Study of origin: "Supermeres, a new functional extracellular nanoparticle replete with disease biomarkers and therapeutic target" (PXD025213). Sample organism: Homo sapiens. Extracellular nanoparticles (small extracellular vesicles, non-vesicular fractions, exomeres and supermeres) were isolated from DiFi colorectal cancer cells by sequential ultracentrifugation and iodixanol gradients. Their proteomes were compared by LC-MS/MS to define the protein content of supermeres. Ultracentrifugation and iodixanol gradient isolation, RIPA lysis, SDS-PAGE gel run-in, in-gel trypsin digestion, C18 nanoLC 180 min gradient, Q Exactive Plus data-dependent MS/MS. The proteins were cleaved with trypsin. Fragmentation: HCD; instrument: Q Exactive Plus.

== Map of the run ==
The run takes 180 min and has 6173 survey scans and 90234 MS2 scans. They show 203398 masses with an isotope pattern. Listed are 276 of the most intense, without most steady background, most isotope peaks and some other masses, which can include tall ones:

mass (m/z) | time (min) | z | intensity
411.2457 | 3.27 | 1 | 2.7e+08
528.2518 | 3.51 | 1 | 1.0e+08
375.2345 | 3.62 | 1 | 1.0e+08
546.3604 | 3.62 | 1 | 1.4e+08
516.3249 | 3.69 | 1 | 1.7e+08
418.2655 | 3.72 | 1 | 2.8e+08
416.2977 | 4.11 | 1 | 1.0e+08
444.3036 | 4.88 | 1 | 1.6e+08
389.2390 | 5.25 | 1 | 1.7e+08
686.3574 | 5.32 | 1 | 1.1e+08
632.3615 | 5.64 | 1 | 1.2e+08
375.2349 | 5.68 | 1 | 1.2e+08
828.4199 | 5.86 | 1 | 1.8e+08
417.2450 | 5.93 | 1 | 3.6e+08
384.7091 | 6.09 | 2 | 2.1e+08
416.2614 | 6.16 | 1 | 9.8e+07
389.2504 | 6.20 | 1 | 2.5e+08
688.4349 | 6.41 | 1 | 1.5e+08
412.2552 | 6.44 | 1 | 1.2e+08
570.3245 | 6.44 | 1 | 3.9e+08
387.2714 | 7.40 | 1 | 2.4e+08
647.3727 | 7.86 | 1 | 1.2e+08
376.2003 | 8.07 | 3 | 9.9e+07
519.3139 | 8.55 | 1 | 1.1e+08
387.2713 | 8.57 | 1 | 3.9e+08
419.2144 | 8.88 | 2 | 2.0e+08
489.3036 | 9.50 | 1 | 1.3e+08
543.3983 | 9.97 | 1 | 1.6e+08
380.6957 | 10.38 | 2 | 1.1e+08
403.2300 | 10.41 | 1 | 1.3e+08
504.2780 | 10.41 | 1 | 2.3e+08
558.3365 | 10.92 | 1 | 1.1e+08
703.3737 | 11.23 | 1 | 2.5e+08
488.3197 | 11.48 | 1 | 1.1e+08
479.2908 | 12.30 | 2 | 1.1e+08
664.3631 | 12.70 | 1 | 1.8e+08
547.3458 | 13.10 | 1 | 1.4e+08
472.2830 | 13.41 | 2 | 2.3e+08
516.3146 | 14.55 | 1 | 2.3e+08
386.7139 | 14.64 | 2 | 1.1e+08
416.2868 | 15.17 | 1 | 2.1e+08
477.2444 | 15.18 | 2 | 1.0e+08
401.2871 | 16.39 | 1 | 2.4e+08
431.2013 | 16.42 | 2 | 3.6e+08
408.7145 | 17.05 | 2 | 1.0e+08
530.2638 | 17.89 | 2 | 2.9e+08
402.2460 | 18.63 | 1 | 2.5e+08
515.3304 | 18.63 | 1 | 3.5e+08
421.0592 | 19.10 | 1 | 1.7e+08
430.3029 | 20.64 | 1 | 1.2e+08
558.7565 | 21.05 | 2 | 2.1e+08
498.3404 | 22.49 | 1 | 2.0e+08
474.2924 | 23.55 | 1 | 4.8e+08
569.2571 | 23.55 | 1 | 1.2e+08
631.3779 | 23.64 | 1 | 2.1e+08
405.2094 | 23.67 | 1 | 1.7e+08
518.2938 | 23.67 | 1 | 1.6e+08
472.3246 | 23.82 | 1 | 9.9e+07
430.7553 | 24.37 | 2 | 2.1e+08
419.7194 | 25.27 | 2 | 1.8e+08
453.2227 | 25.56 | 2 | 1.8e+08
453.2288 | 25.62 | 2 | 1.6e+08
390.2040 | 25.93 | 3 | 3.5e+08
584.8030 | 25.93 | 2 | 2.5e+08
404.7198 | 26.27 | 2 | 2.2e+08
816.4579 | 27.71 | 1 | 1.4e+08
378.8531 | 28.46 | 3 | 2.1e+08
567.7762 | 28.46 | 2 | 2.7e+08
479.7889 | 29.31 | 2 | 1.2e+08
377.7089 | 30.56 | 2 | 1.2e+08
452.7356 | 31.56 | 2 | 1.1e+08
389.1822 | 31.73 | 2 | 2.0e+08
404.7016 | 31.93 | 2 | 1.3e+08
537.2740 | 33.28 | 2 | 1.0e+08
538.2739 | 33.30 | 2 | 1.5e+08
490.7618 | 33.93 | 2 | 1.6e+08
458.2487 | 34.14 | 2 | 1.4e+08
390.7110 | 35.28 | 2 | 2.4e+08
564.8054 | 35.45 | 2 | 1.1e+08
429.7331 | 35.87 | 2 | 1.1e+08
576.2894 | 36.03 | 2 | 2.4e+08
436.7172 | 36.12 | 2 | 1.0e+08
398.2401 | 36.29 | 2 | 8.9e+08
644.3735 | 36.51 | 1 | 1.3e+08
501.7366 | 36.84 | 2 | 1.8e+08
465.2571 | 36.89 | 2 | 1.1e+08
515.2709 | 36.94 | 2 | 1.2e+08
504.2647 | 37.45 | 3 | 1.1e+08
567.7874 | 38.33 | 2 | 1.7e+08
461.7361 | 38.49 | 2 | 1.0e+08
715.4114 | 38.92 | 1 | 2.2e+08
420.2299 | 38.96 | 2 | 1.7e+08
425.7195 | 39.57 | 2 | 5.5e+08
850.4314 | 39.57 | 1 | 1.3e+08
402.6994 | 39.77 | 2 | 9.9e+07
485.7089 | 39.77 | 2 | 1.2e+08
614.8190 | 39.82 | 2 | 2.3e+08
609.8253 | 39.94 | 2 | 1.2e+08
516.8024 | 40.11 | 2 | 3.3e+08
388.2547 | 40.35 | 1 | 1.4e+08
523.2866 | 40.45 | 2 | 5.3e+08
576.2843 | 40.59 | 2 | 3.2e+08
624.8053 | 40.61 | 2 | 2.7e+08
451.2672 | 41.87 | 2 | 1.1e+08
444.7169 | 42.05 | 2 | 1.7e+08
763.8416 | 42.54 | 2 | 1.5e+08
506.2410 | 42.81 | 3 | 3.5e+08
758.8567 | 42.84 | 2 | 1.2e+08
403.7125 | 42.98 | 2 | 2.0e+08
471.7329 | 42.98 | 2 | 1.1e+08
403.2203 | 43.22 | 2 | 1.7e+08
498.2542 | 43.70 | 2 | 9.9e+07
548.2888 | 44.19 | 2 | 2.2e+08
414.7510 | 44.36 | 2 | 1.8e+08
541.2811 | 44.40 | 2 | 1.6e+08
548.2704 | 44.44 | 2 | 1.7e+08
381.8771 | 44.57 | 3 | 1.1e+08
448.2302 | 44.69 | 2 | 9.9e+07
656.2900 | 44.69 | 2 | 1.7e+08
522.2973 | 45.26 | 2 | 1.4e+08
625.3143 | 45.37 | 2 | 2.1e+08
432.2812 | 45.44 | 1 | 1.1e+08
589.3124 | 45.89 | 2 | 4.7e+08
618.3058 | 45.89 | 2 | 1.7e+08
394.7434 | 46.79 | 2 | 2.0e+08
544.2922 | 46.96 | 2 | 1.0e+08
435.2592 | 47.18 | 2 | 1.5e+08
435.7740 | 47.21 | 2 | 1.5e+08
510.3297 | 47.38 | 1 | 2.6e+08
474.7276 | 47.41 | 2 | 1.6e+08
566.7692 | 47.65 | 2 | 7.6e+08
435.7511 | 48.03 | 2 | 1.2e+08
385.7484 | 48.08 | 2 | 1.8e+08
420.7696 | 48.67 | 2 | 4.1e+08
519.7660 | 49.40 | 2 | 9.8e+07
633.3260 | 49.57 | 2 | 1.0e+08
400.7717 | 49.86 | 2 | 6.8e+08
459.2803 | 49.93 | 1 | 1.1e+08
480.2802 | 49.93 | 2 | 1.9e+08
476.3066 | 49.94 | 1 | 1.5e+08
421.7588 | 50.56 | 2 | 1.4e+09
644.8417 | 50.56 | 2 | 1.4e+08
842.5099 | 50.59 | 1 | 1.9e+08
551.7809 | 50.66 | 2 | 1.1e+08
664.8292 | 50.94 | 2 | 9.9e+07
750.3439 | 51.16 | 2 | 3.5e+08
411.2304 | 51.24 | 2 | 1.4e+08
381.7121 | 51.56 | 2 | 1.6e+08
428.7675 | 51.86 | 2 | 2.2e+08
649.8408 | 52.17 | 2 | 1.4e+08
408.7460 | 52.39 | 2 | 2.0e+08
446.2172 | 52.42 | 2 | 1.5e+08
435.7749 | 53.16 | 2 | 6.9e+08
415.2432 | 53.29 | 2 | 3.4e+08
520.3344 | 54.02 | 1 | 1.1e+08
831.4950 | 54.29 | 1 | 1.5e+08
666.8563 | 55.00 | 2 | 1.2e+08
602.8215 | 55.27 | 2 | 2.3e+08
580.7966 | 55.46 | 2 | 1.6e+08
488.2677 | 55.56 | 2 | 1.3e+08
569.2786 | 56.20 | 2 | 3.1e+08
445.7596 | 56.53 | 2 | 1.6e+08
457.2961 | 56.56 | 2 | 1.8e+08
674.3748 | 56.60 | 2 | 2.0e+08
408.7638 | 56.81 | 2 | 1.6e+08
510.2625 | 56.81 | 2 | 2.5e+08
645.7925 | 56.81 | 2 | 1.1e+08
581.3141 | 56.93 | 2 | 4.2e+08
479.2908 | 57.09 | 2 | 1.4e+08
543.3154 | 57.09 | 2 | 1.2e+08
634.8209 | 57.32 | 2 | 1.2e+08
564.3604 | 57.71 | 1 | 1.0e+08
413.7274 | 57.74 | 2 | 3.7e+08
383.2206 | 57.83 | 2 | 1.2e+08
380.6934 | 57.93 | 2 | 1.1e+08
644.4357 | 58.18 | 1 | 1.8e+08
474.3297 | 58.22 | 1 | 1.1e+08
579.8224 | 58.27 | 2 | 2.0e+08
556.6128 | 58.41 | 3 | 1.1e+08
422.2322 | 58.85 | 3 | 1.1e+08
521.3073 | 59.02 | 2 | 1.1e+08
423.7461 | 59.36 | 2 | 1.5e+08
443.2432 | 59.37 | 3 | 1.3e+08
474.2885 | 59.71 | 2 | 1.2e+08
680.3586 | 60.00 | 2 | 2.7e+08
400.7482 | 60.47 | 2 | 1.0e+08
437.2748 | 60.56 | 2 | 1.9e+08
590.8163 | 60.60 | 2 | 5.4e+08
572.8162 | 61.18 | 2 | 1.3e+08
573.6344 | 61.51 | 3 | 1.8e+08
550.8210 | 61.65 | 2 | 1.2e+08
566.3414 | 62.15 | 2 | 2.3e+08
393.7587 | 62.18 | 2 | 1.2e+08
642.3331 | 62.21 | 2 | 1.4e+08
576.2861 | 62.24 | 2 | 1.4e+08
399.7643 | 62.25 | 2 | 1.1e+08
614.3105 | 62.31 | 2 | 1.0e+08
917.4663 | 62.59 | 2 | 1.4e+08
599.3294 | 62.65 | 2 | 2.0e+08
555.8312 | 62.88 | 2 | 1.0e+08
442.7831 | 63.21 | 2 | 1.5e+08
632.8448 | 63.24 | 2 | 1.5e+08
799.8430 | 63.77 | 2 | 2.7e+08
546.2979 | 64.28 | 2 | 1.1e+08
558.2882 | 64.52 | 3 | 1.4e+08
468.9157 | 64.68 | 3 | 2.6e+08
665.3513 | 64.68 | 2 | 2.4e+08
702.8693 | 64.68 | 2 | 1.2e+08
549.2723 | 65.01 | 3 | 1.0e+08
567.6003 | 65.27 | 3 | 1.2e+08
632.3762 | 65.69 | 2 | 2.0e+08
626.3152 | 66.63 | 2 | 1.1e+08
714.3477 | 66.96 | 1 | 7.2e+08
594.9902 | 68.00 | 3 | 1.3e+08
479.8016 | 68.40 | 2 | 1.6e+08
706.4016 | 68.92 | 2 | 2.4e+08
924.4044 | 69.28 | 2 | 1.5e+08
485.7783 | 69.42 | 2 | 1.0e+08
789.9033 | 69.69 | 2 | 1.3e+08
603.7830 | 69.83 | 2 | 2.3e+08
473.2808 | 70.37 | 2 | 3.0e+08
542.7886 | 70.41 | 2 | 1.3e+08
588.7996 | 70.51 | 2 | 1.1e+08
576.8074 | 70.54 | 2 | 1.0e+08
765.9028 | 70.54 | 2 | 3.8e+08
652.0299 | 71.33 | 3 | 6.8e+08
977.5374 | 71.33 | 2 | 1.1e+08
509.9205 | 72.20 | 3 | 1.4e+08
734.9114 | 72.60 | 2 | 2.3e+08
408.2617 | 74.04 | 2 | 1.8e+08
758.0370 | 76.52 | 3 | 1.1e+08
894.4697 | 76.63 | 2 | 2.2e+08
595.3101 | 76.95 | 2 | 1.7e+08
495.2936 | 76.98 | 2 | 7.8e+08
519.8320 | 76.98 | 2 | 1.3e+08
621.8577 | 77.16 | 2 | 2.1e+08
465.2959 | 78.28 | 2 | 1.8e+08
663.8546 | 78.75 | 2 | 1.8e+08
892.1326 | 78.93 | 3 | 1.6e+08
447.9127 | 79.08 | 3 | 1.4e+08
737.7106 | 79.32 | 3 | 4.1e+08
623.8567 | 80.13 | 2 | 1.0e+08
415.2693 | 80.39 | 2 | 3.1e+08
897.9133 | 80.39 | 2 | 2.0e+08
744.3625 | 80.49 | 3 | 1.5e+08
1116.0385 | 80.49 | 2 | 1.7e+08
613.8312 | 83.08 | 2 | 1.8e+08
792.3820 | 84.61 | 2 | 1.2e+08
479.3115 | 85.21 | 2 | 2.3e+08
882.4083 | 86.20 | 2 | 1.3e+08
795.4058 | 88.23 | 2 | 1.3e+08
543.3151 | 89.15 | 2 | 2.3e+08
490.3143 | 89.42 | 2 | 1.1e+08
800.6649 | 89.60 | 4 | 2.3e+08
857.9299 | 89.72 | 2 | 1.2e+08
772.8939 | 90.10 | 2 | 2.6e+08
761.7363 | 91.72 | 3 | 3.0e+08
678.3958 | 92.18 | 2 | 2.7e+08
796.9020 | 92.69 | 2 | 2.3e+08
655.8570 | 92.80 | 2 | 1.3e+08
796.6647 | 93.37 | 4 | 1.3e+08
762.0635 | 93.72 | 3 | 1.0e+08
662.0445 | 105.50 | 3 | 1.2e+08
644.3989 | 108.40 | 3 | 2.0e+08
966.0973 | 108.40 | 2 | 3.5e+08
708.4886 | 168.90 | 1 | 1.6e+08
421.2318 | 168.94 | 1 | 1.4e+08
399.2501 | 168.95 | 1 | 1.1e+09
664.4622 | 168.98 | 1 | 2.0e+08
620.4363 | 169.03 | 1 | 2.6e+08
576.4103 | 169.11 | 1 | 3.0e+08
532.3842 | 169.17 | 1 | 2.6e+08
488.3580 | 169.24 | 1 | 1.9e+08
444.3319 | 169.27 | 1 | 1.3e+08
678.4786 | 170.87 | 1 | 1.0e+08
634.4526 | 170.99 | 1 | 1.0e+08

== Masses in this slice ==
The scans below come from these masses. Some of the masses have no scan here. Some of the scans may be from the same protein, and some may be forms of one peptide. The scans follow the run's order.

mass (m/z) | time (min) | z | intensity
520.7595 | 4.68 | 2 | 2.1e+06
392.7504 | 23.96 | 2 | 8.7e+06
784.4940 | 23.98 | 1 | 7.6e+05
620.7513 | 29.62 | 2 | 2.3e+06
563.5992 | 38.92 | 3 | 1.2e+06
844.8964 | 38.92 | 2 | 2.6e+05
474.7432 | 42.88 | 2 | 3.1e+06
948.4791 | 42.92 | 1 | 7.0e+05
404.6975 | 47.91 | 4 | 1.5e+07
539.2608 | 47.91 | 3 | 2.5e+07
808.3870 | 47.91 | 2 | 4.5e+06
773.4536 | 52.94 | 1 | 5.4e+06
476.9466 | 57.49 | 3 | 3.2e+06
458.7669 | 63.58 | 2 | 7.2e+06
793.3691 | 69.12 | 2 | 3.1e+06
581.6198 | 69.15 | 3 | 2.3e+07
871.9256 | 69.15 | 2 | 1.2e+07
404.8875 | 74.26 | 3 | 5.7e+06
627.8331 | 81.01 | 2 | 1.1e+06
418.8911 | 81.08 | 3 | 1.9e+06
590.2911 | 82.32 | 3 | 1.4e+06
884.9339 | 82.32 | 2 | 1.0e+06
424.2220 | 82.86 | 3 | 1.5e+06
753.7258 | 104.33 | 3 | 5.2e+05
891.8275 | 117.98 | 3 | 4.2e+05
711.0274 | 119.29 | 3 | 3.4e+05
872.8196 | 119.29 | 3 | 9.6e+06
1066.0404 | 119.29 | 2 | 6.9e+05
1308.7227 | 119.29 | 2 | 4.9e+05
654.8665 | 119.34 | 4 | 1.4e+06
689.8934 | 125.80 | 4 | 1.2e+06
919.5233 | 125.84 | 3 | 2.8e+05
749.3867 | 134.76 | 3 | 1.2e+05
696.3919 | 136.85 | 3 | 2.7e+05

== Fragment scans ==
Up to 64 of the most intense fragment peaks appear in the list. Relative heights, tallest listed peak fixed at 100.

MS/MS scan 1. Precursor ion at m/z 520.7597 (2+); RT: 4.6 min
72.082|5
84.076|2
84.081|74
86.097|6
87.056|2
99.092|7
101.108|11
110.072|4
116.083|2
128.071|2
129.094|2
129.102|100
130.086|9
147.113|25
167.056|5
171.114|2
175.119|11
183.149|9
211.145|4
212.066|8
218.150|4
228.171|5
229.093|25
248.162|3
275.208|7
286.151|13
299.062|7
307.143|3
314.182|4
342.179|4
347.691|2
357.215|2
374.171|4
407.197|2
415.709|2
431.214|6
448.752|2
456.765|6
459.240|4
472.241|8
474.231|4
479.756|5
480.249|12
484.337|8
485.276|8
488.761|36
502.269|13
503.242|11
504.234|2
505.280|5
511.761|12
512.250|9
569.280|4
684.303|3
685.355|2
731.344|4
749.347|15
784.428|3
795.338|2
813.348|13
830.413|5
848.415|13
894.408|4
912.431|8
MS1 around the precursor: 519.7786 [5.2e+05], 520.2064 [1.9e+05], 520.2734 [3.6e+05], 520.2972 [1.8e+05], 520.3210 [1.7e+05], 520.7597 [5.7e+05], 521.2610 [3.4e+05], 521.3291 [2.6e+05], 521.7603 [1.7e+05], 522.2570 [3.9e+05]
Putative peptide: KVEDM(ox)M(ox)KK
Assignment confidence: almost certain, 99%
Assigned peaks:
ion	m/z
imm. V	72.08
imm. K-17	84.08
a1	101.11
y1-18	129.10
y1-17	130.09
y1	147.11
b2-17	211.15
b2	228.17
y2	275.21
b3	357.22
b4	472.24
p-64^2	488.76
y4-64	505.28
p-18^2	511.76
p-17^2	512.25
y4	569.28
y5	684.30
y6-64	749.35
y6-18	795.34
y6	813.35
b7-64	830.41
y7-64	848.42
b7	894.41

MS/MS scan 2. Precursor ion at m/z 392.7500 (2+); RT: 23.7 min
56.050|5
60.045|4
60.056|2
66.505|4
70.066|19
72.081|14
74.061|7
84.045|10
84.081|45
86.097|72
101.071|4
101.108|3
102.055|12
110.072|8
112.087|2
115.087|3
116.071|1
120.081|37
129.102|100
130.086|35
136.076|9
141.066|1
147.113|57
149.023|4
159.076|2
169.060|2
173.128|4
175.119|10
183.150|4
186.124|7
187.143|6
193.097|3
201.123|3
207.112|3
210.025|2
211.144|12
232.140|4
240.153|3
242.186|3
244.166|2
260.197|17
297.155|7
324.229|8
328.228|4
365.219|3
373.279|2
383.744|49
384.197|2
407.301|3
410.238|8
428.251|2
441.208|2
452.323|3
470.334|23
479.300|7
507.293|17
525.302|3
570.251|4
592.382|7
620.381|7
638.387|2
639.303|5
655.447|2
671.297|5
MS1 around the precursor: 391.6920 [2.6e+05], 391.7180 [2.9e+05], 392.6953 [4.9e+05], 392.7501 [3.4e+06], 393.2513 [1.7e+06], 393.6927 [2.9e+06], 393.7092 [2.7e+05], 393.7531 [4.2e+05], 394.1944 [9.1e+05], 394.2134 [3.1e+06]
Putative peptide: EGKPLLK
Assignment confidence: almost certain, 99%
Assigned peaks:
ion	m/z
imm. P	70.07
imm. E-18	84.05
imm. K-17	84.08
imm. L/I	86.10
imm. K	101.11
a1	102.06
y1-18	129.10
y1-17	130.09
y1	147.11
a2	159.08
b2-18	169.06
int. PL-28	183.15
int. GK	186.12
int. PL	211.14
y2-18	242.19
y2	260.20
b3-18	297.16
int. PLL	324.23
y6^2	328.23
y3	373.28
p-18^2	383.74
y4-18	452.32
y4	470.33
b5-18	507.29
b5	525.30
b6-18	620.38
b6	638.39
y6	655.45

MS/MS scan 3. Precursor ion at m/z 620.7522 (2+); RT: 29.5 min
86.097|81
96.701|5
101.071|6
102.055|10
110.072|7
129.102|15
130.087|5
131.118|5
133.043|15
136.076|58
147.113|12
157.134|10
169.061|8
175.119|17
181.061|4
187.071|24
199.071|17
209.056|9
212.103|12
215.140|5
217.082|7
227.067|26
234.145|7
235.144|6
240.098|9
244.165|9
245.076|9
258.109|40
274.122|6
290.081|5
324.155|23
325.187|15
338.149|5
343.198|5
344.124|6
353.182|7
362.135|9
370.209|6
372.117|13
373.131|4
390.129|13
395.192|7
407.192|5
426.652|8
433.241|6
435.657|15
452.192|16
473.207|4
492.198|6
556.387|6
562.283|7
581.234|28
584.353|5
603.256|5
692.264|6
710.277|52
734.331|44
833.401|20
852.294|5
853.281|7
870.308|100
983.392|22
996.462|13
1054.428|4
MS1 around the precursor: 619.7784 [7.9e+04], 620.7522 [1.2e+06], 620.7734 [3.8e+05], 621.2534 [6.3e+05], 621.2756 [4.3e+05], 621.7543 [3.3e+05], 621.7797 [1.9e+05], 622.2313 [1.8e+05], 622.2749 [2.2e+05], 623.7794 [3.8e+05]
Putative peptide: EGALC(cam)EENM(diox)R
Assignment confidence: highly likely, 90%
Assigned peaks:
ion	m/z
imm. L/I	86.10
a1	102.06
imm. C(cam)	133.04
b2-18	169.06
y1	175.12
b2	187.07
b3-18	240.10
b3	258.11
int. LC(cam)	274.12
int. C(cam)E	290.08
y2	338.15
b4-18	353.18
y6-18^2	426.65
y6^2	435.66
y3	452.19
y7^2	492.20
y4	581.23
y5-18	692.26
y5	710.28
y6-18	852.29
y6-17	853.28
y6	870.31
y7	983.39
y8	1054.43

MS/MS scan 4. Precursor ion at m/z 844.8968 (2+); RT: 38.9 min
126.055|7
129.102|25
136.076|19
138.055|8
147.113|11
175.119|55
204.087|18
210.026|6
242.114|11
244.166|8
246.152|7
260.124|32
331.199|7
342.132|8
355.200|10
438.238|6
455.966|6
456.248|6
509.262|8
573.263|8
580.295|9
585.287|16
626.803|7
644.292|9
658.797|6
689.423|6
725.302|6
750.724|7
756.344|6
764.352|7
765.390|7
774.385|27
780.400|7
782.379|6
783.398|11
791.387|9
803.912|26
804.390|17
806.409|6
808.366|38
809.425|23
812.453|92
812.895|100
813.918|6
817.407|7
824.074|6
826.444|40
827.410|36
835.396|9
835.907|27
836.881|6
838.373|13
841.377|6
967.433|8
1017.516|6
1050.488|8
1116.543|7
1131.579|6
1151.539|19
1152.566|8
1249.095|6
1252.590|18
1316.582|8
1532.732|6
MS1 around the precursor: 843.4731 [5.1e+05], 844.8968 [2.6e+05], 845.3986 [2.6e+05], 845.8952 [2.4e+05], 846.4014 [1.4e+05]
Putative peptide: TGTITTFEH(cam)AHNM(ox)R
Assignment confidence: more likely than not, 75%
Assigned peaks:
ion	m/z
y1	175.12
b3-18	242.11
b3	260.12
b4-18	355.20
b5-18	456.25
y4-64	509.26
y4	573.26
y5-64	580.30
y5	644.29
y10^2	658.80
p-64^2	812.90
y6	838.37
y7	967.43
y8-64	1050.49
b10	1116.54
y9-64	1151.54
y10-64	1252.59
y10	1316.58

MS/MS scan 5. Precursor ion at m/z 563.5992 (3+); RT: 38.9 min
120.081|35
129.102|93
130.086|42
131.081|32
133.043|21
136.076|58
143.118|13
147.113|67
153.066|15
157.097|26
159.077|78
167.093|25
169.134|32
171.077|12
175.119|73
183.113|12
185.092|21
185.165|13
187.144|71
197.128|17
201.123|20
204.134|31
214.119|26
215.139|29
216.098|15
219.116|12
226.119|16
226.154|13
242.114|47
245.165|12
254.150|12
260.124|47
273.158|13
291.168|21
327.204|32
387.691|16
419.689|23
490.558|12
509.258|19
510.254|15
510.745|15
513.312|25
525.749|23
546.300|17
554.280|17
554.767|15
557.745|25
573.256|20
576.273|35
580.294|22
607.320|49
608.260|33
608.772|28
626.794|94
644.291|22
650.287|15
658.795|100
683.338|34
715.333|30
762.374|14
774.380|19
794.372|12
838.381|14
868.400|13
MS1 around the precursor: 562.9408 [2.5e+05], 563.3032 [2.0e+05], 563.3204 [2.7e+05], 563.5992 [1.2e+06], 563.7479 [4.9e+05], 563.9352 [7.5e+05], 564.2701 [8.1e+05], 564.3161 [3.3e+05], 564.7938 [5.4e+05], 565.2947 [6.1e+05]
Putative peptide: TGTITTFEH(cam)AHNM(ox)R
Assignment confidence: highly likely, 90%
Assigned peaks:
ion	m/z
imm. F	120.08
a2	131.08
y2-17^2	153.07
b2	159.08
y1	175.12
b3-18	242.11
b3	260.12
y6-64^2	387.69
y6^2	419.69
y4-64	509.26
y8-64^2	525.75
y8^2	557.75
y4	573.26
y9-64^2	576.27
y5-64	580.29
y9^2	608.26
y10-64^2	626.79
y5	644.29
y10-17^2	650.29
y10^2	658.80
y11-64^2	683.34
y11^2	715.33
y13-64^2	762.37
y6-64	774.38
y13^2	794.37
y6	838.38

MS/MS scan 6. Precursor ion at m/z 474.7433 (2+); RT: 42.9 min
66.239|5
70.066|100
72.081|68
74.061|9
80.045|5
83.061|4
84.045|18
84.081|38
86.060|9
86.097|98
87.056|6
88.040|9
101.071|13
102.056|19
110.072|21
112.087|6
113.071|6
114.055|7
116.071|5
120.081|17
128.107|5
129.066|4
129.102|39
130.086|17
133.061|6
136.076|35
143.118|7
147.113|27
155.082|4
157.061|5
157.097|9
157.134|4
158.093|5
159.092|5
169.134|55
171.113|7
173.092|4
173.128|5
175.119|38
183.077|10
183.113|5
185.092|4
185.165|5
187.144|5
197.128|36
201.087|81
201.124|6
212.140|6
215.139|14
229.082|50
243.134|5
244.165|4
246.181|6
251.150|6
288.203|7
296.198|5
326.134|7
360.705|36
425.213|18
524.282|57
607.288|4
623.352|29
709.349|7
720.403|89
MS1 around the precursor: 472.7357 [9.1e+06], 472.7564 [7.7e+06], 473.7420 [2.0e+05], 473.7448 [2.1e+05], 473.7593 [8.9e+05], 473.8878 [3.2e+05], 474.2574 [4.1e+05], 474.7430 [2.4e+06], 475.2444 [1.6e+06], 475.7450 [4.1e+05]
Putative peptide: (+26)-SDPVVSYR
Assignment confidence: highly likely, 85%
Assigned peaks:
ion	m/z
imm. P	70.07
imm. V	72.08
a1	86.06
imm. D	88.04
imm. R-17	112.09
b1	114.06
imm. Y	136.08
y1-17	158.09
int. PV-28	169.13
y1	175.12
int. PV	197.13
a2	201.09
b2	229.08
int. PVV	296.20
b3	326.13
y6^2	360.71
y3	425.21
y4	524.28
y5	623.35
y6	720.40

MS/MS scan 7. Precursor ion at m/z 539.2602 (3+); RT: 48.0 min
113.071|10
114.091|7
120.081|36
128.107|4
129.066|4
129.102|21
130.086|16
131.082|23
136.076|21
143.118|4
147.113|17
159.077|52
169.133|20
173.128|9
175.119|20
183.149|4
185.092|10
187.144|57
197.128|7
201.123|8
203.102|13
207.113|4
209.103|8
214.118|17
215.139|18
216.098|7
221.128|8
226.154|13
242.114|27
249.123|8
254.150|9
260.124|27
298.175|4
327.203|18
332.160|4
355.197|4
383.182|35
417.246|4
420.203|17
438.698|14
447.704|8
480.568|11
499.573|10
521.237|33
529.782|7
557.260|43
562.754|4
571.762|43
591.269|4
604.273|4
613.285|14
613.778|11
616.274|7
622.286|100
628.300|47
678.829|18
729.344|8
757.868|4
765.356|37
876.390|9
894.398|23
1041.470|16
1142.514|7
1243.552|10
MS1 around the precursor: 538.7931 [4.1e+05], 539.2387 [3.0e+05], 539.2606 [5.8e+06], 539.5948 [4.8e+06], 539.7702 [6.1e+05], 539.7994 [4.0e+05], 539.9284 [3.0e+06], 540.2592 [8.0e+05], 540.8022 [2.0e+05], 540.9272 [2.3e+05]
Compared with scan 5, this peptide measures about 73.02 Da lighter. Recurring here: that scan's b2, b3 and y1. Shifted by that mass, divided by the ion's charge: scan 5's y6 to 765.36, y6^2 to 383.18, y8^2 to 521.24, y9^2 to 571.76, y10^2 to 622.29.
Putative peptide: TGTITTFEHAHNMR
Assignment confidence: almost certain, 99%
Assigned peaks:
ion	m/z
imm. F	120.08
a2	131.08
b2	159.08
y1	175.12
int. TT-18	185.09
int. TI-28	187.14
int. TI-18	197.13
int. TT	203.10
int. HA	209.10
int. TI	215.14
int. TF-28	221.13
b3-18	242.11
int. TF	249.12
b3	260.12
b4-18	355.20
y6^2	383.18
y3	420.20
y7-18^2	438.70
y7^2	447.70
y8^2	521.24
y4	557.26
y9-18^2	562.75
y9^2	571.76
y10-18^2	613.29
y10-17^2	613.78
y10^2	622.29
y5	628.30
y11^2	678.83
y12^2	729.34
y13^2	757.87
y6	765.36
y7-18	876.39
y7	894.40
y8	1041.47
y9	1142.51
y10	1243.55

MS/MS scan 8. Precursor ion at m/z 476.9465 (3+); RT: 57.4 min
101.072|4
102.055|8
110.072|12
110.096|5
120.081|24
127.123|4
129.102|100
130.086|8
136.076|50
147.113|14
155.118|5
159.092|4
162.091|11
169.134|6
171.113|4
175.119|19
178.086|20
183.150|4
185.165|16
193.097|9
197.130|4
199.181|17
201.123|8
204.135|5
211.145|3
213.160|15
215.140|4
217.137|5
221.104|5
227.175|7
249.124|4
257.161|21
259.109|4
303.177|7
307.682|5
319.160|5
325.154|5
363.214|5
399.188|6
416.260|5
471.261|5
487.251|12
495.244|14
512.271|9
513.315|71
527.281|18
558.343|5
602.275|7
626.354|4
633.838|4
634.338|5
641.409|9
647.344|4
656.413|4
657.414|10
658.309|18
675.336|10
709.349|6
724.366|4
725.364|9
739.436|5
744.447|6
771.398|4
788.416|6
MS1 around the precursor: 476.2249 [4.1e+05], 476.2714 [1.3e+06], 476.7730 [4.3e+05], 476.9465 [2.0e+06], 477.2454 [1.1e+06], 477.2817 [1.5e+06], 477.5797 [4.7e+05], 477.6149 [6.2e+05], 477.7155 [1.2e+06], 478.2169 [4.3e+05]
Putative peptide: (+26)-KEDLYLKPIQR
Assignment confidence: about even, 45%
Assigned peaks:
ion	m/z
imm. Q	101.07
imm. E	102.06
a1	127.12
imm. Y	136.08
b1	155.12
y1	175.12
y4^2	257.16
y2	303.18
b3	399.19
y3	416.26
b4-17	495.24
b4	512.27
y4	513.32
y5	641.41
a5	647.34
b5-17	658.31
b5	675.34
b6-17	771.40
b6	788.42

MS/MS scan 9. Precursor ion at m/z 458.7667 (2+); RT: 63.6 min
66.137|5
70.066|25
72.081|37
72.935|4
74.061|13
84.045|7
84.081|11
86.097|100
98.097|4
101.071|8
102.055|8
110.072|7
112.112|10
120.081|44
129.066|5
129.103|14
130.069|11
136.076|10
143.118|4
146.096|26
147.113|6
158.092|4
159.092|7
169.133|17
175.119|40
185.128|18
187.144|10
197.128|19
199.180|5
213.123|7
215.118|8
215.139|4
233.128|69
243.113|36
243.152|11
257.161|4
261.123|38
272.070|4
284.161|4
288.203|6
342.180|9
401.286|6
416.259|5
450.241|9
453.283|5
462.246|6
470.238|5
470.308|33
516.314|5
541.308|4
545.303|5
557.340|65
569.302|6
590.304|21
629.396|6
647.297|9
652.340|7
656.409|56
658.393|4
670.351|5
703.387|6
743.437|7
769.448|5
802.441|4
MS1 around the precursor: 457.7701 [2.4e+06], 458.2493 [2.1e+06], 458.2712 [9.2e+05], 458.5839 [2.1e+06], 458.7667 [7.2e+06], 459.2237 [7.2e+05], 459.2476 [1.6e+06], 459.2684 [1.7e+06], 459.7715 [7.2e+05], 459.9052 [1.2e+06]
Putative peptide: (+26)-FSVSPVVR
Assignment confidence: more likely than not, 80%
Assigned peaks:
ion	m/z
imm. P	70.07
imm. V	72.08
imm. F	120.08
a1	146.10
y1-17	158.09
int. PV-28	169.13
y1	175.12
int. PV	197.13
a2	233.13
b2-18	243.11
y2-17	257.16
b2	261.12
int. VSP	284.16
b3-18	342.18
y4-17	453.28
y4	470.31
y5	557.34
y6	656.41
y7	743.44

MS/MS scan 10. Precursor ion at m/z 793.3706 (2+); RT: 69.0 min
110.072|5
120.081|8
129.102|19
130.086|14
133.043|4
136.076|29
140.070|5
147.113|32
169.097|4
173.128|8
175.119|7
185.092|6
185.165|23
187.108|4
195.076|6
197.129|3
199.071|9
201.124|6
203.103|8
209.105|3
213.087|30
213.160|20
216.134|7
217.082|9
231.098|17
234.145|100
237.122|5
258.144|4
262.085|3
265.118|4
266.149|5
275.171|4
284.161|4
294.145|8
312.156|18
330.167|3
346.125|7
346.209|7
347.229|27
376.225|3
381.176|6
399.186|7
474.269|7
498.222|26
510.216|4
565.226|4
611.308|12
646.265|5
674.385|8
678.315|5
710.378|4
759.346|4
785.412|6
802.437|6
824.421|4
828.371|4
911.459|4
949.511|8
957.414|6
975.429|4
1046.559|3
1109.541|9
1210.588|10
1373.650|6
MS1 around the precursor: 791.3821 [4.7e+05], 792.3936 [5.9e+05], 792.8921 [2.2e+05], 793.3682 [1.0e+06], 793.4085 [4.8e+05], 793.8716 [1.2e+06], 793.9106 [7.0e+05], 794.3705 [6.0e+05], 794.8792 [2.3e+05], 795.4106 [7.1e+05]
Putative peptide: ETVSEESNVLC(triox)LSK
Assignment confidence: highly likely, 90%
Assigned peaks:
ion	m/z
y1-18	129.10
y1-17	130.09
y1	147.11
int. VS-18	169.10
int. TV-28	173.13
int. VL-28	185.17
int. VS	187.11
int. SE-18	199.07
int. TV	201.12
a2	203.10
b2-18	213.09
int. VL	213.16
y2-18	216.13
int. SE	217.08
b2	231.10
y2	234.15
b3-18	312.16
b3	330.17
int. SEE	346.13
y3	347.23
b4-18	399.19
y4	498.22
y5	611.31
y12^2	678.32
y6	710.38
y7	824.42
y8	911.46
b9-18	957.41
b9	975.43

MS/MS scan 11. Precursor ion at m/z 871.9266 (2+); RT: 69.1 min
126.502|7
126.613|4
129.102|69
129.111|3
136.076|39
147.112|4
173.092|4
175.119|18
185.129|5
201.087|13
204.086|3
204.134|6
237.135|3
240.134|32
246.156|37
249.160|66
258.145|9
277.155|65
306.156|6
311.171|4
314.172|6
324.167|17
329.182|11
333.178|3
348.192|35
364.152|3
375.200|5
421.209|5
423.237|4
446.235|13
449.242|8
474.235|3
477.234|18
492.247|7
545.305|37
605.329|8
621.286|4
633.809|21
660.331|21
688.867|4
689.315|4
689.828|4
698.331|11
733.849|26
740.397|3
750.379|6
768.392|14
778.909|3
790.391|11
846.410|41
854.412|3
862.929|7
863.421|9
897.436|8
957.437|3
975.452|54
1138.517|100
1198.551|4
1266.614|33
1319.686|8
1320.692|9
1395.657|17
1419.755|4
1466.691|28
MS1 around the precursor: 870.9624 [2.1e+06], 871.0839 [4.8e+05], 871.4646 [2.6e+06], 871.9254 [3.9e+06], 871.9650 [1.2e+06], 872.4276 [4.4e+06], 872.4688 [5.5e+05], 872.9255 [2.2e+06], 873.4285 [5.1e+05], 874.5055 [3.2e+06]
Putative peptide: YLAEKYEWDVAEAR
Assignment confidence: almost certain, 99%
Assigned peaks:
ion	m/z
imm. Y	136.08
int. AE-28	173.09
y1	175.12
int. LA	185.13
int. AE	201.09
int. EK-18	240.13
y2	246.16
a2	249.16
int. EK	258.15
b2	277.16
int. AEK-18	311.17
int. LAE	314.17
int. AEK	329.18
b3	348.19
y3	375.20
int. EKY	421.21
y4	446.24
a4	449.24
b4	477.23
int. AEKY	492.25
y5	545.31
b5	605.33
y10^2	633.81
y6	660.33
y11^2	698.33
y12^2	733.85
a6	740.40
b6-18	750.38
b6	768.39
y13^2	790.39
y7	846.41
b7	897.44
y8-18	957.44
y8	975.45
y9	1138.52
b9	1198.55
y10	1266.61
y11	1395.66
y12	1466.69

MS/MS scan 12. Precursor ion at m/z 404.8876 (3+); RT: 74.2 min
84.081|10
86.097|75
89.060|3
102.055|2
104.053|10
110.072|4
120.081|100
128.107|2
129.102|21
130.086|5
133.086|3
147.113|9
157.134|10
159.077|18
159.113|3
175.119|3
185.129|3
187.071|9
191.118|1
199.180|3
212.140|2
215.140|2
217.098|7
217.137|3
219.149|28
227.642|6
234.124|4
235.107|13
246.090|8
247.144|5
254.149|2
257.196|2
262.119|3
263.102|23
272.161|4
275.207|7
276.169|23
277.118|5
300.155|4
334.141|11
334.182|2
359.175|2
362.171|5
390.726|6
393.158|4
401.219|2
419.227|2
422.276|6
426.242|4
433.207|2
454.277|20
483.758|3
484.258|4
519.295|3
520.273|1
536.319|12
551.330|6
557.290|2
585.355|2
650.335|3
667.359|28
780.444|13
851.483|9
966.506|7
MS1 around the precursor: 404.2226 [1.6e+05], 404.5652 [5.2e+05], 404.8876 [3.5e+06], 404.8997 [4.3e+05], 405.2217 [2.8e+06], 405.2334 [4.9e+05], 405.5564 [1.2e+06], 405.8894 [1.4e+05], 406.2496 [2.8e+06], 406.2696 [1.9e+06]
Putative peptide: VFDAIMNFKK
Assignment confidence: almost certain, 99%
Assigned peaks:
ion	m/z
imm. K-17	84.08
imm. L/I	86.10
imm. M	104.05
imm. F	120.08
y1-18	129.10
y1-17	130.09
y1	147.11
int. AI-28	157.13
int. DA-28	159.08
int. AI	185.13
int. DA	187.07
a2	219.15
int. NF-28	234.12
int. FD-28	235.11
int. MN	246.09
b2	247.14
y2-18	257.20
int. NF	262.12
int. FD	263.10
y2	275.21
int. FK	276.17
int. DAI	300.16
int. FDA	334.14
y5^2	334.18
int. IMN	359.18
b3	362.17
y6^2	390.73
int. MNF	393.16
y3	422.28
y7^2	426.24
b4	433.21
y8^2	483.76
y8^2 13C	484.26
y4-17	519.30
y4	536.32
y9^2	557.29
y5-17	650.34
y5	667.36
y6	780.44
y7	851.48
y8	966.51

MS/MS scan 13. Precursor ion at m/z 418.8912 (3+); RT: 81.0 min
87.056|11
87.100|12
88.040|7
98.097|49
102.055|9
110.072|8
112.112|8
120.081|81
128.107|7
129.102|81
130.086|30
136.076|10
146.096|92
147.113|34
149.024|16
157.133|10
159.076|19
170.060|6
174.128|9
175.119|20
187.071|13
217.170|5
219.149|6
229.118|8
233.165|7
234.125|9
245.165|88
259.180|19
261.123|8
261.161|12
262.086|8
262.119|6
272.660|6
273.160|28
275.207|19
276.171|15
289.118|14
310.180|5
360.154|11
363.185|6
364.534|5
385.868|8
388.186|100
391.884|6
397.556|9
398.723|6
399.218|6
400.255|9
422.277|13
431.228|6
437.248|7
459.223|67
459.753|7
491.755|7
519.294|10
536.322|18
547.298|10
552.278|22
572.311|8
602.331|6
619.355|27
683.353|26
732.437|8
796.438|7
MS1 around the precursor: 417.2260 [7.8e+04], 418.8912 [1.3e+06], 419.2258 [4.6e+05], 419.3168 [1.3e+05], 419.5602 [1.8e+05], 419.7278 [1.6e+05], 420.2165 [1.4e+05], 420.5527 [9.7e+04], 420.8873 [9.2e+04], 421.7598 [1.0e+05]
Against scan 12, this peptide measures about 42.01 Da heavier. The peaks in common include scan 12's y1, y2, y3 and y4.
Putative peptide: (+26)-VFDAIM(ox)NFKK
Assignment confidence: highly likely, 90%
Assigned peaks:
ion	m/z
imm. N	87.06
imm. D	88.04
a1	98.10
imm. F	120.08
y1-18	129.10
y1-17	130.09
y1	147.11
int. DA-28	159.08
int. DA	187.07
int. NF-28	234.13
a2	245.17
int. M(ox)N	262.09
int. NF	262.12
b2	273.16
y2	275.21
int. FK	276.17
b3	388.19
p-64^3	397.56
y6^2	398.72
y3	422.28
a4	431.23
b4	459.22
y8-64^2	459.75
y8^2	491.76
y4-17	519.29
y4	536.32
b5	572.31
y5-64	619.36
y5	683.35
y6-64	732.44
y6	796.44

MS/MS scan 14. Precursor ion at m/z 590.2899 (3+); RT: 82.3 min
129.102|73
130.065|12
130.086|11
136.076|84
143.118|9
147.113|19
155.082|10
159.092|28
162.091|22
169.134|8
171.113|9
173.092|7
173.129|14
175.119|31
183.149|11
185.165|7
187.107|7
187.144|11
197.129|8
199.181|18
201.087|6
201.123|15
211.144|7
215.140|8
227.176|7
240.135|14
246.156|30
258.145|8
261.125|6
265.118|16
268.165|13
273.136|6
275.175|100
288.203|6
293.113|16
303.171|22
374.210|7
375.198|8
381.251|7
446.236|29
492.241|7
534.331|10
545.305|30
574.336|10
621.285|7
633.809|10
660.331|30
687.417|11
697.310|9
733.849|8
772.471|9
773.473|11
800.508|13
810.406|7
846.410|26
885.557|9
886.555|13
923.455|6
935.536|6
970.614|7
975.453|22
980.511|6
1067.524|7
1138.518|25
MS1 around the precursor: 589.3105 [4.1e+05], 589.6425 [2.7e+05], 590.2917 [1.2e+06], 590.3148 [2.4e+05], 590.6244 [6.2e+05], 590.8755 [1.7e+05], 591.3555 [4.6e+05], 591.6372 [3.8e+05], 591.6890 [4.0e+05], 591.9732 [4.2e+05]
Compared with scan 11, the neutral mass is about 26.01 Da heavier. Recurring here: that scan's y4, y5, y6, y7, y8, y9, y10^2 and y12^2. Shifted by that mass: scan 11's b2 to 303.17, b3 to 374.21, b7 to 923.46.
Putative peptide: (+26)-YLAEKYEWDVAEAR
Assignment confidence: highly likely, 85%
Assigned peaks:
ion	m/z
imm. Y	136.08
int. VA-28	143.12
imm. W	159.09
a1	162.09
int. VA	171.11
int. AE-28	173.09
y1	175.12
int. AE	201.09
int. EK-18	240.14
y2	246.16
int. EK	258.15
int. YE-28	265.12
a2	275.18
int. YE	293.11
b2	303.17
b3	374.21
y3	375.20
y4	446.24
y5	545.31
y10^2	633.81
y6	660.33
y12^2	733.85
y7	846.41
b7	923.46
y8	975.45
y9	1138.52

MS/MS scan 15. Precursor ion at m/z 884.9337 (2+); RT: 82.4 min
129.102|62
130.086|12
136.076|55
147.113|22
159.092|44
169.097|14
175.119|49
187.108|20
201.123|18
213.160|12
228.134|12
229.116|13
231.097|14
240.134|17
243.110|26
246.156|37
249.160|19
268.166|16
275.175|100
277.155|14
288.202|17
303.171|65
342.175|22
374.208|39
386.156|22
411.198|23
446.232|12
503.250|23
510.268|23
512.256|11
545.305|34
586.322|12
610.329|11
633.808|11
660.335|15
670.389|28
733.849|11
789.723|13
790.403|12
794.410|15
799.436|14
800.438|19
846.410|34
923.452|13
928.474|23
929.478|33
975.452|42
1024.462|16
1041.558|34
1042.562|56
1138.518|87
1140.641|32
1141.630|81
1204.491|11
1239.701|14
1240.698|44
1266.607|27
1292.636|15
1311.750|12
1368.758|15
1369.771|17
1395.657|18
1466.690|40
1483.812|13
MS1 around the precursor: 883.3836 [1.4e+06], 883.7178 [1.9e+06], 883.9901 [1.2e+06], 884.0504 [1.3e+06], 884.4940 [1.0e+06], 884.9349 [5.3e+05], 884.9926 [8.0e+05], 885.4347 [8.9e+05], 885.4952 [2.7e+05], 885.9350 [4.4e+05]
The same neutral mass as scan 14, in a different charge state and at about the same time. The peaks in common include that scan's y4, y5, y6, y7, y8, y9, y10^2 and y12^2.
Putative peptide: (+26)-YLAEKYEWDVAEAR
Assignment confidence: highly likely, 85%
Assigned peaks:
ion	m/z
imm. Y	136.08
imm. W	159.09
y1	175.12
y2	246.16
a2	275.18
b2	303.17
b3	374.21
y4	446.23
b4	503.25
y5	545.31
y10^2	633.81
y6	660.34
y12^2	733.85
b6	794.41
y7	846.41
b7	923.45
y8	975.45
y9	1138.52
y10	1266.61
y11	1395.66
y12	1466.69

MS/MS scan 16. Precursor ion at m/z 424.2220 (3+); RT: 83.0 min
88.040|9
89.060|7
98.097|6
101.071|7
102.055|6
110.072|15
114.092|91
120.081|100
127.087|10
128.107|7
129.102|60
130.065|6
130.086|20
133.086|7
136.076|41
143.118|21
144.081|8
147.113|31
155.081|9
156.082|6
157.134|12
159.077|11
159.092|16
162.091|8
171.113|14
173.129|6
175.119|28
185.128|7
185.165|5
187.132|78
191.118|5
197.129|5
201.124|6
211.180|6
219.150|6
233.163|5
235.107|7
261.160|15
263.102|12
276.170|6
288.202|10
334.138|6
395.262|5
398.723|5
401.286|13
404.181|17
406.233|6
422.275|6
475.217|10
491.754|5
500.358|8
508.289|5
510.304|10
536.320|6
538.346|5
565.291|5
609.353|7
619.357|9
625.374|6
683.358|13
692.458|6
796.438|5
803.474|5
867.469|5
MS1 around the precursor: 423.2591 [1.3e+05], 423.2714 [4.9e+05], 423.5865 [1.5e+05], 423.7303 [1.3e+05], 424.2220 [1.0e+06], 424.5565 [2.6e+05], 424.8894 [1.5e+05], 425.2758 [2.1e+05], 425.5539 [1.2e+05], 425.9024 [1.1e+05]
Against scan 13, the neutral mass is about 15.99 Da heavier. Recurring here: scan 13's y1, y3, y4, y5, y6, y6^2 and y8^2. Shifted by that mass: that scan's b3 to 404.18, b4 to 475.22.
Putative peptide: (ac)-VFDAIM(ox)NFKK
Assignment confidence: highly likely, 90%
Assigned peaks:
ion	m/z
imm. D	88.04
a1	114.09
imm. F	120.08
y1-18	129.10
y1-17	130.09
y1	147.11
a2	261.16
int. FDA	334.14
y6^2	398.72
b3	404.18
y3	422.28
b4	475.22
y8^2	491.75
y4	536.32
y9^2	565.29
y5-64	619.36
y5	683.36
y6	796.44
y7-64	803.47
y7	867.47

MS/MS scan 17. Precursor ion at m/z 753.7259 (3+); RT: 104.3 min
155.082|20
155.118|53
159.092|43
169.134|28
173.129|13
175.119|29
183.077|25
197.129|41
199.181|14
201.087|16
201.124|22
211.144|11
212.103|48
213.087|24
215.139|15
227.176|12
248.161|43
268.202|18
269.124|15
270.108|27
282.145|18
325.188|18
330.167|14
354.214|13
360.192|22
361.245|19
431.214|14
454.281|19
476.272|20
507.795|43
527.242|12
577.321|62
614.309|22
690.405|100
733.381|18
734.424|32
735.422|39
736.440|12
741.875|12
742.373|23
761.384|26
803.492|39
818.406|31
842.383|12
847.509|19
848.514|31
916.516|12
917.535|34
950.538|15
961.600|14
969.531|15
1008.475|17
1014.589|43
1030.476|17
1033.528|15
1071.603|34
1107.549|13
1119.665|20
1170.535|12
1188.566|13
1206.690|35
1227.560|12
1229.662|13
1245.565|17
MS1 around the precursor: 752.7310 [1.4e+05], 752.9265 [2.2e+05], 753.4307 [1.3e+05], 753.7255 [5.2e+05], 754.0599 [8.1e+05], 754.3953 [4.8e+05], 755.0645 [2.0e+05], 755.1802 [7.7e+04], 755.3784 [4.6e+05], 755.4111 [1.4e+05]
Putative peptide: (+26)-KIWC(cam)FGPDGTGPNILTDITK
Assignment confidence: highly likely, 90%
Assigned peaks:
ion	m/z
int. GP	155.08
b1	155.12
imm. W	159.09
int. LT-18	197.13
int. IL-28	199.18
int. PN	212.10
int. PD	213.09
int. LT	215.14
int. IL	227.18
y2	248.16
b2	268.20
int. GPN	269.12
int. GPD	270.11
int. PNI	325.19
int. LTD	330.17
y3	361.25
int. TDIT	431.21
b3	454.28
y4	476.27
y9^2	507.80
y5	577.32
b4	614.31
y6	690.41
b5	761.38
y7	803.49
b6	818.41
y8	917.54
y9	1014.59
b8	1030.48
y10	1071.60
b10-18	1170.54
b10	1188.57
b11-18	1227.56
y12	1229.66
b11	1245.57

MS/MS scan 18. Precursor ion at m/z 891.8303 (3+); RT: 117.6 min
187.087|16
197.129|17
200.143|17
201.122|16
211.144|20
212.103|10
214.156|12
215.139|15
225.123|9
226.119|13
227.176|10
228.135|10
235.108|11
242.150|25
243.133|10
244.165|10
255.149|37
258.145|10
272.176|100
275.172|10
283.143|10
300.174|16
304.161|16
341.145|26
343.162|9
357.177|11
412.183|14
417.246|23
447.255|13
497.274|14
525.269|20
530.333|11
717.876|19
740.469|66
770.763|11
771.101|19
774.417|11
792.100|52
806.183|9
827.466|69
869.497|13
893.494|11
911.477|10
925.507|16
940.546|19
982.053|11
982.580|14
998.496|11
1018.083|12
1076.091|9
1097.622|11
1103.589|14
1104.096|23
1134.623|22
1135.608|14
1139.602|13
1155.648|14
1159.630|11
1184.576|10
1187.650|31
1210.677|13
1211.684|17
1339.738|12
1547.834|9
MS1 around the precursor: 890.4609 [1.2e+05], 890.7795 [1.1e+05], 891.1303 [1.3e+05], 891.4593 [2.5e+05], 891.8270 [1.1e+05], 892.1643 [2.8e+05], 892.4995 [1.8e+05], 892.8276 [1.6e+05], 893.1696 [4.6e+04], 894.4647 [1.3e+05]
Putative peptide: WLPAGDALLQM(ox)ITIH(cam)LPSPVTAQK
Assignment confidence: about even, 40%
Assigned peaks:
ion	m/z
int. PAG	226.12
y2-17	258.15
a2	272.18
y2	275.17
b2	300.17
int. PAGD	341.15
int. GDAL	357.18
int. PAGDA	412.18
y4	447.26
int. PVTAQ	497.27
int. PAGDAL	525.27
y22^3	792.10
y8	827.47
y16^2	925.51
y9	940.55
y17^2	982.05
y20^2	1103.59
y20^2 13C	1104.10
y10	1134.62
y22-64^2	1155.65
y22^2	1187.65

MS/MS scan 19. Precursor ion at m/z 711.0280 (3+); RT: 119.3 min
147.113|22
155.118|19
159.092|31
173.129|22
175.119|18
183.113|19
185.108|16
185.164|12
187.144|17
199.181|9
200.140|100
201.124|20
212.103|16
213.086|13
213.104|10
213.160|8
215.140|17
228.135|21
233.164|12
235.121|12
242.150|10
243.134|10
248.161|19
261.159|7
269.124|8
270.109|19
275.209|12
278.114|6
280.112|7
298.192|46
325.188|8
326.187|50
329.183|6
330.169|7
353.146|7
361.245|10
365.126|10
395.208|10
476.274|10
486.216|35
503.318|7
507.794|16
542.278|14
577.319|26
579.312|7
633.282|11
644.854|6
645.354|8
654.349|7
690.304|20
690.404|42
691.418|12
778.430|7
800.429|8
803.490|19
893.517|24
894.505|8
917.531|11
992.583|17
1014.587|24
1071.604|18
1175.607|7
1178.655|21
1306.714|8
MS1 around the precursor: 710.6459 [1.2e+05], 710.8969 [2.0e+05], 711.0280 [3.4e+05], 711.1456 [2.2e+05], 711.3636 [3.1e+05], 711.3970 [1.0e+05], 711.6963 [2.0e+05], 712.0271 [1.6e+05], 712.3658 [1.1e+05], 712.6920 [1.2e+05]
Relative to scan 17, the neutral mass is about 128.09 Da lighter. The peaks in common include scan 17's y4, y5, y6, y7, y8, y9, y9^2 and y10. Moved by the same mass: scan 17's b3 to 326.19 (b2 here), b4 to 486.22 (b3 here), b5 to 633.28 (b4 here), b6 to 690.30 (b5 here).
Putative peptide: (+26)-IWC(cam)FGPDGTGPNILTDITK
Assignment confidence: highly likely, 90%
Assigned peaks:
ion	m/z
y1	147.11
imm. W	159.09
y2	248.16
int. GPN	269.12
int. GPD	270.11
a2	298.19
int. PNI	325.19
b2	326.19
int. LTD	330.17
y3	361.25
int. C(cam)FG	365.13
y4	476.27
b3	486.22
y9^2	507.79
y5	577.32
b4	633.28
int. PNILTD	654.35
b5	690.30
y6	690.40
y7	803.49
y8	917.53
y9	1014.59
y10	1071.60

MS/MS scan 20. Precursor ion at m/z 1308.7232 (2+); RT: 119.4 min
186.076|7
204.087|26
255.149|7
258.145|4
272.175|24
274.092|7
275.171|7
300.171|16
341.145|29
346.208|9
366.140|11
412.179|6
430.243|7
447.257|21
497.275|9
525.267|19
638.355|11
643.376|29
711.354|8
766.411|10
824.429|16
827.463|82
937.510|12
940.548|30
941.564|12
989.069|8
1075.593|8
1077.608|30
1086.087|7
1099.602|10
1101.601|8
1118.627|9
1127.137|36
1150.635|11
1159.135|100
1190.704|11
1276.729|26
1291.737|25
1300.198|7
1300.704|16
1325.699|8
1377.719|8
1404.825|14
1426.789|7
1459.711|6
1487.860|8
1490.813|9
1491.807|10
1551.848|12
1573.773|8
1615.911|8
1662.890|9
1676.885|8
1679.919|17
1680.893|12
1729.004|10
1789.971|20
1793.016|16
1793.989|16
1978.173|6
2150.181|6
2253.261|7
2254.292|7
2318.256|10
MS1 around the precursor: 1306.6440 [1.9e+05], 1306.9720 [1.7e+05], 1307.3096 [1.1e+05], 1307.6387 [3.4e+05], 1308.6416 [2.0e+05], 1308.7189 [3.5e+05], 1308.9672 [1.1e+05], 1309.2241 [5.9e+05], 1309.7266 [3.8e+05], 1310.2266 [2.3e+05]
Putative peptide: WLPAGDALLQM(ox)ITIHLPSPVTAQK
Assignment confidence: almost certain, 99%
Assigned peaks:
ion	m/z
y2-17	258.15
a2	272.18
y2	275.17
b2	300.17
int. PAGD	341.15
y3	346.21
y4	447.26
int. PVTAQ	497.28
int. PAGDAL	525.27
y6	643.38
b7	711.35
b8	824.43
y8	827.46
b9	937.51
y9	940.55
y18^2	989.07
y10	1077.61
y21-18^2	1101.60
y22-64^2	1127.14
y22-17^2	1150.64
y22^2	1159.14
y11	1190.70
y12	1291.74
p-17^2	1300.20
p-17^2 13C	1300.70
b12	1325.70
y13	1404.83
y14-64	1487.86
y14	1551.85
y15-64	1615.91
y15-17	1662.89
b15	1676.89
y15	1679.92
y16-64	1729.00
b16	1789.97
y16	1793.02
y22-64	2253.26

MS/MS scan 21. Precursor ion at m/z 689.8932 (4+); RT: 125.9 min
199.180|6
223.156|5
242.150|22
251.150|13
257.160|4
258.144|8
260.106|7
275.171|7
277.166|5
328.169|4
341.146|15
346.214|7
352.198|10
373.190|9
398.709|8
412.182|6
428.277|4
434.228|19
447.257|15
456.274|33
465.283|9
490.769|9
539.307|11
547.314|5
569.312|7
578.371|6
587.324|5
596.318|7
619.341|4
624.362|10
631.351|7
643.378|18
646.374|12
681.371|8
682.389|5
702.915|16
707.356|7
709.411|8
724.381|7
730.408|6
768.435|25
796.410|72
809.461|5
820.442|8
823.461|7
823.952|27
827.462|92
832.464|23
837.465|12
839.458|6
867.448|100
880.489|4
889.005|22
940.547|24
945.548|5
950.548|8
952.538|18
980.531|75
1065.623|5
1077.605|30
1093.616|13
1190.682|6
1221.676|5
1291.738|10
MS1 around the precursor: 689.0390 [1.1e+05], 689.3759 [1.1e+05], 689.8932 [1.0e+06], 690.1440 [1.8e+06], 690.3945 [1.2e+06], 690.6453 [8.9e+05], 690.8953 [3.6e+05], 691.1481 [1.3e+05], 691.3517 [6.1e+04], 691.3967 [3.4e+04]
Relative to scan 20, the neutral mass is about 140.11 Da heavier. The peaks in common include that scan's y2, y4, y6, y8, y9, y10, y11 and y12.
Putative peptide: RWLPAGDALLQMITIHLPSPVTAQK
Assignment confidence: almost certain, 99%
Assigned peaks:
ion	m/z
int. IH-28	223.16
int. LQ	242.15
int. IH	251.15
y2-18	257.16
y2-17	258.14
int. QM	260.11
y2	275.17
b4^2	277.17
int. PAGD	341.15
int. TIH	352.20
int. LQM	373.19
b7^2	398.71
int. PAGDA	412.18
a3	428.28
b8^2	434.23
y4	447.26
b3	456.27
int. ITIH	465.28
b9^2	490.77
y10^2	539.31
b10^2	547.31
b5	624.36
y6	643.38
y12^2	646.37
y13^2	702.92
y7	730.41
y14^2	768.44
b7	796.41
y15-18^2	823.46
y15-17^2	823.95
y8	827.46
y15^2	832.46
a8	839.46
b8	867.45
y16-17^2	880.49
y16^2	889.01
y9	940.55
y17^2	945.55
a9	952.54
b9	980.53
a10	1065.62
y10	1077.61
b10	1093.62
y11	1190.68
b11	1221.68
y12	1291.74

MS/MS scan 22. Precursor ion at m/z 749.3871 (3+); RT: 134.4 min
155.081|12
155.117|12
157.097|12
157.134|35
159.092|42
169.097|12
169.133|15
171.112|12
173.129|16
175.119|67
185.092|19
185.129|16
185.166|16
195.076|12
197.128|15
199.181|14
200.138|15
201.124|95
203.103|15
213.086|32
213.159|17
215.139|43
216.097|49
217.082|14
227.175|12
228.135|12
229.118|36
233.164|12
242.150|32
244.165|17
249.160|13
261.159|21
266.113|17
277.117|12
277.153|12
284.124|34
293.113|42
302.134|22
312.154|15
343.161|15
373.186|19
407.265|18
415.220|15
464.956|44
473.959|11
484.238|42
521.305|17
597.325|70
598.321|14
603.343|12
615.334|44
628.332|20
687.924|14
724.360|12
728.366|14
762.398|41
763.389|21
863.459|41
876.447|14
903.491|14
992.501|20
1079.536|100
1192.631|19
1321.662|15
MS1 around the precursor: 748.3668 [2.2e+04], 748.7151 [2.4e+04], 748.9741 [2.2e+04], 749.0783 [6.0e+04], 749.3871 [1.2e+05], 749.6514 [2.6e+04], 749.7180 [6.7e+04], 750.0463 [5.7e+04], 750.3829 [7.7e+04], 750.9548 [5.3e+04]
Putative peptide: (ac)-STAISLFYELSENDLNFIK
Assignment confidence: more likely than not, 80%
Assigned peaks:
ion	m/z
a2	203.10
b2-18	213.09
y4^2	261.16
b3-18	284.12
b3	302.13
int. NDL	343.16
y3	407.27
b4	415.22
b5-18	484.24
y4	521.31
b6-18	597.33
b6	615.33
b7	762.40
y7	863.46
y8	992.50
y9	1079.54
y10	1192.63
y11	1321.66

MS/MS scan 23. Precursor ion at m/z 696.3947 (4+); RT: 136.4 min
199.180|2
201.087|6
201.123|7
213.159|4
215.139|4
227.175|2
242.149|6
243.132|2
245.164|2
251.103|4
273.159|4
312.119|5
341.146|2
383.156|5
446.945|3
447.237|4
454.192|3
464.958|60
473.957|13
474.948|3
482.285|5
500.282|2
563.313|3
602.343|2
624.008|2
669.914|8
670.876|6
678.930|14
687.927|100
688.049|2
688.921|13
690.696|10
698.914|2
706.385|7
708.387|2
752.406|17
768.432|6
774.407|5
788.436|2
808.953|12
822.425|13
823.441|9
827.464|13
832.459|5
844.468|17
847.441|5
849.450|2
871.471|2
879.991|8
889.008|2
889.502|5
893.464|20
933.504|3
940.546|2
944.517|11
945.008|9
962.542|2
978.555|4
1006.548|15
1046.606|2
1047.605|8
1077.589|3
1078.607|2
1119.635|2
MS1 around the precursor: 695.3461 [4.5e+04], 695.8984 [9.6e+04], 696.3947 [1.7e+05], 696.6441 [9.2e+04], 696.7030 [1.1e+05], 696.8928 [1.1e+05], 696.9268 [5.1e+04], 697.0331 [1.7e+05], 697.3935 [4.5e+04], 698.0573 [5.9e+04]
Putative peptide: (+26)-RWLPAGDALLQMITIHLPSPVTAQK
Assignment confidence: less likely, 30%
Assigned peaks:
ion	m/z
int. PAGD	341.15
b8^2	447.24
b3	482.29
y14^2	768.43
b14-17^2	788.44
b7	822.43
y8	827.46
y15^2	832.46
b15-18^2	844.47
y16-18^2	879.99
y16^2	889.01
y16^2 13C	889.50
b8	893.46
y9	940.55
b17^2	978.56
b9	1006.55
y10	1077.59
b10	1119.64

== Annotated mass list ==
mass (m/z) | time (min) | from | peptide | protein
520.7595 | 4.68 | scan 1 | KVEDM(ox)M(ox)KK | EEF2
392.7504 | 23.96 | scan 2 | EGKPLLK | EEF2
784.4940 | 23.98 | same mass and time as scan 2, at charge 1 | EGKPLLK | EEF2
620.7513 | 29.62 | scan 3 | EGALC(cam)EENM(diox)R | EEF2
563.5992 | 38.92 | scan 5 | TGTITTFEH(cam)AHNM(ox)R | EEF2
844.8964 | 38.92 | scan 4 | TGTITTFEH(cam)AHNM(ox)R (uncertain) | EEF2, if the peptide is right
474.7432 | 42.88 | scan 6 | (+26)-SDPVVSYR | EEF2
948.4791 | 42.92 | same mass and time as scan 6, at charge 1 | (+26)-SDPVVSYR | EEF2
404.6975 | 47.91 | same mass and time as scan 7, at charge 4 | TGTITTFEHAHNMR | EEF2
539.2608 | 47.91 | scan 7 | TGTITTFEHAHNMR | EEF2
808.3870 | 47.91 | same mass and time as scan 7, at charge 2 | TGTITTFEHAHNMR | EEF2
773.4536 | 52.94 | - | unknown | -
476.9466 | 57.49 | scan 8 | (+26)-KEDLYLKPIQR (only a guess) | EEF2, if the peptide is right
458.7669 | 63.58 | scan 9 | (+26)-FSVSPVVR (uncertain) | EEF2, if the peptide is right
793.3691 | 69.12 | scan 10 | ETVSEESNVLC(triox)LSK | EEF2
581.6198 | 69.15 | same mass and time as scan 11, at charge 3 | YLAEKYEWDVAEAR | EEF2
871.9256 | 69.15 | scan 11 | YLAEKYEWDVAEAR | EEF2
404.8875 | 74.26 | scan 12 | VFDAIMNFKK | EEF2
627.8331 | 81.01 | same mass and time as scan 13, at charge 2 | (+26)-VFDAIM(ox)NFKK | EEF2
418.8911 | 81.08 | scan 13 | (+26)-VFDAIM(ox)NFKK | EEF2
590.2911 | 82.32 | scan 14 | (+26)-YLAEKYEWDVAEAR | EEF2
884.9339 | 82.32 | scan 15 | (+26)-YLAEKYEWDVAEAR | EEF2
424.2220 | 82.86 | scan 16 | (ac)-VFDAIM(ox)NFKK | EEF2
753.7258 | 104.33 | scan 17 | (+26)-KIWC(cam)FGPDGTGPNILTDITK | EEF2
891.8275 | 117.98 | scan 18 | WLPAGDALLQM(ox)ITIH(cam)LPSPVTAQK (only a guess) | EEF2, if the peptide is right
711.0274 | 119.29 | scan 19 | (+26)-IWC(cam)FGPDGTGPNILTDITK | EEF2
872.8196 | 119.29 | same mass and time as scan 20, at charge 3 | WLPAGDALLQM(ox)ITIHLPSPVTAQK | EEF2
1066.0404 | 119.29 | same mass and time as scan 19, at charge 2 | (+26)-IWC(cam)FGPDGTGPNILTDITK | EEF2
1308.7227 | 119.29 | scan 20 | WLPAGDALLQM(ox)ITIHLPSPVTAQK | EEF2
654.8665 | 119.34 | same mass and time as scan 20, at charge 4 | WLPAGDALLQM(ox)ITIHLPSPVTAQK | EEF2
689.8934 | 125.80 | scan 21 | RWLPAGDALLQMITIHLPSPVTAQK | EEF2
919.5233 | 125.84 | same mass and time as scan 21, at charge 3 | RWLPAGDALLQMITIHLPSPVTAQK | EEF2
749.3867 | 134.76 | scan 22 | (ac)-STAISLFYELSENDLNFIK (uncertain) | EEF2, if the peptide is right
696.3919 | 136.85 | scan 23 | (+26)-RWLPAGDALLQMITIHLPSPVTAQK (only a guess) | EEF2, if the peptide is right

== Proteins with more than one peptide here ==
- Scans 1, 2, 3, 5, 6, 7, 10, 11, 12, 13, 14, 15, 16, 17, 19, 20 and 21: 12 peptides of Elongation factor 2 (EEF2, P13639). These scans cover residues 252-259, 300-309, 331-337, 342-366, 482-495, 573-594, 634-667 and 689-698 of its 858 residues. Scans 4, 8, 9, 18, 22 and 23 may belong here too.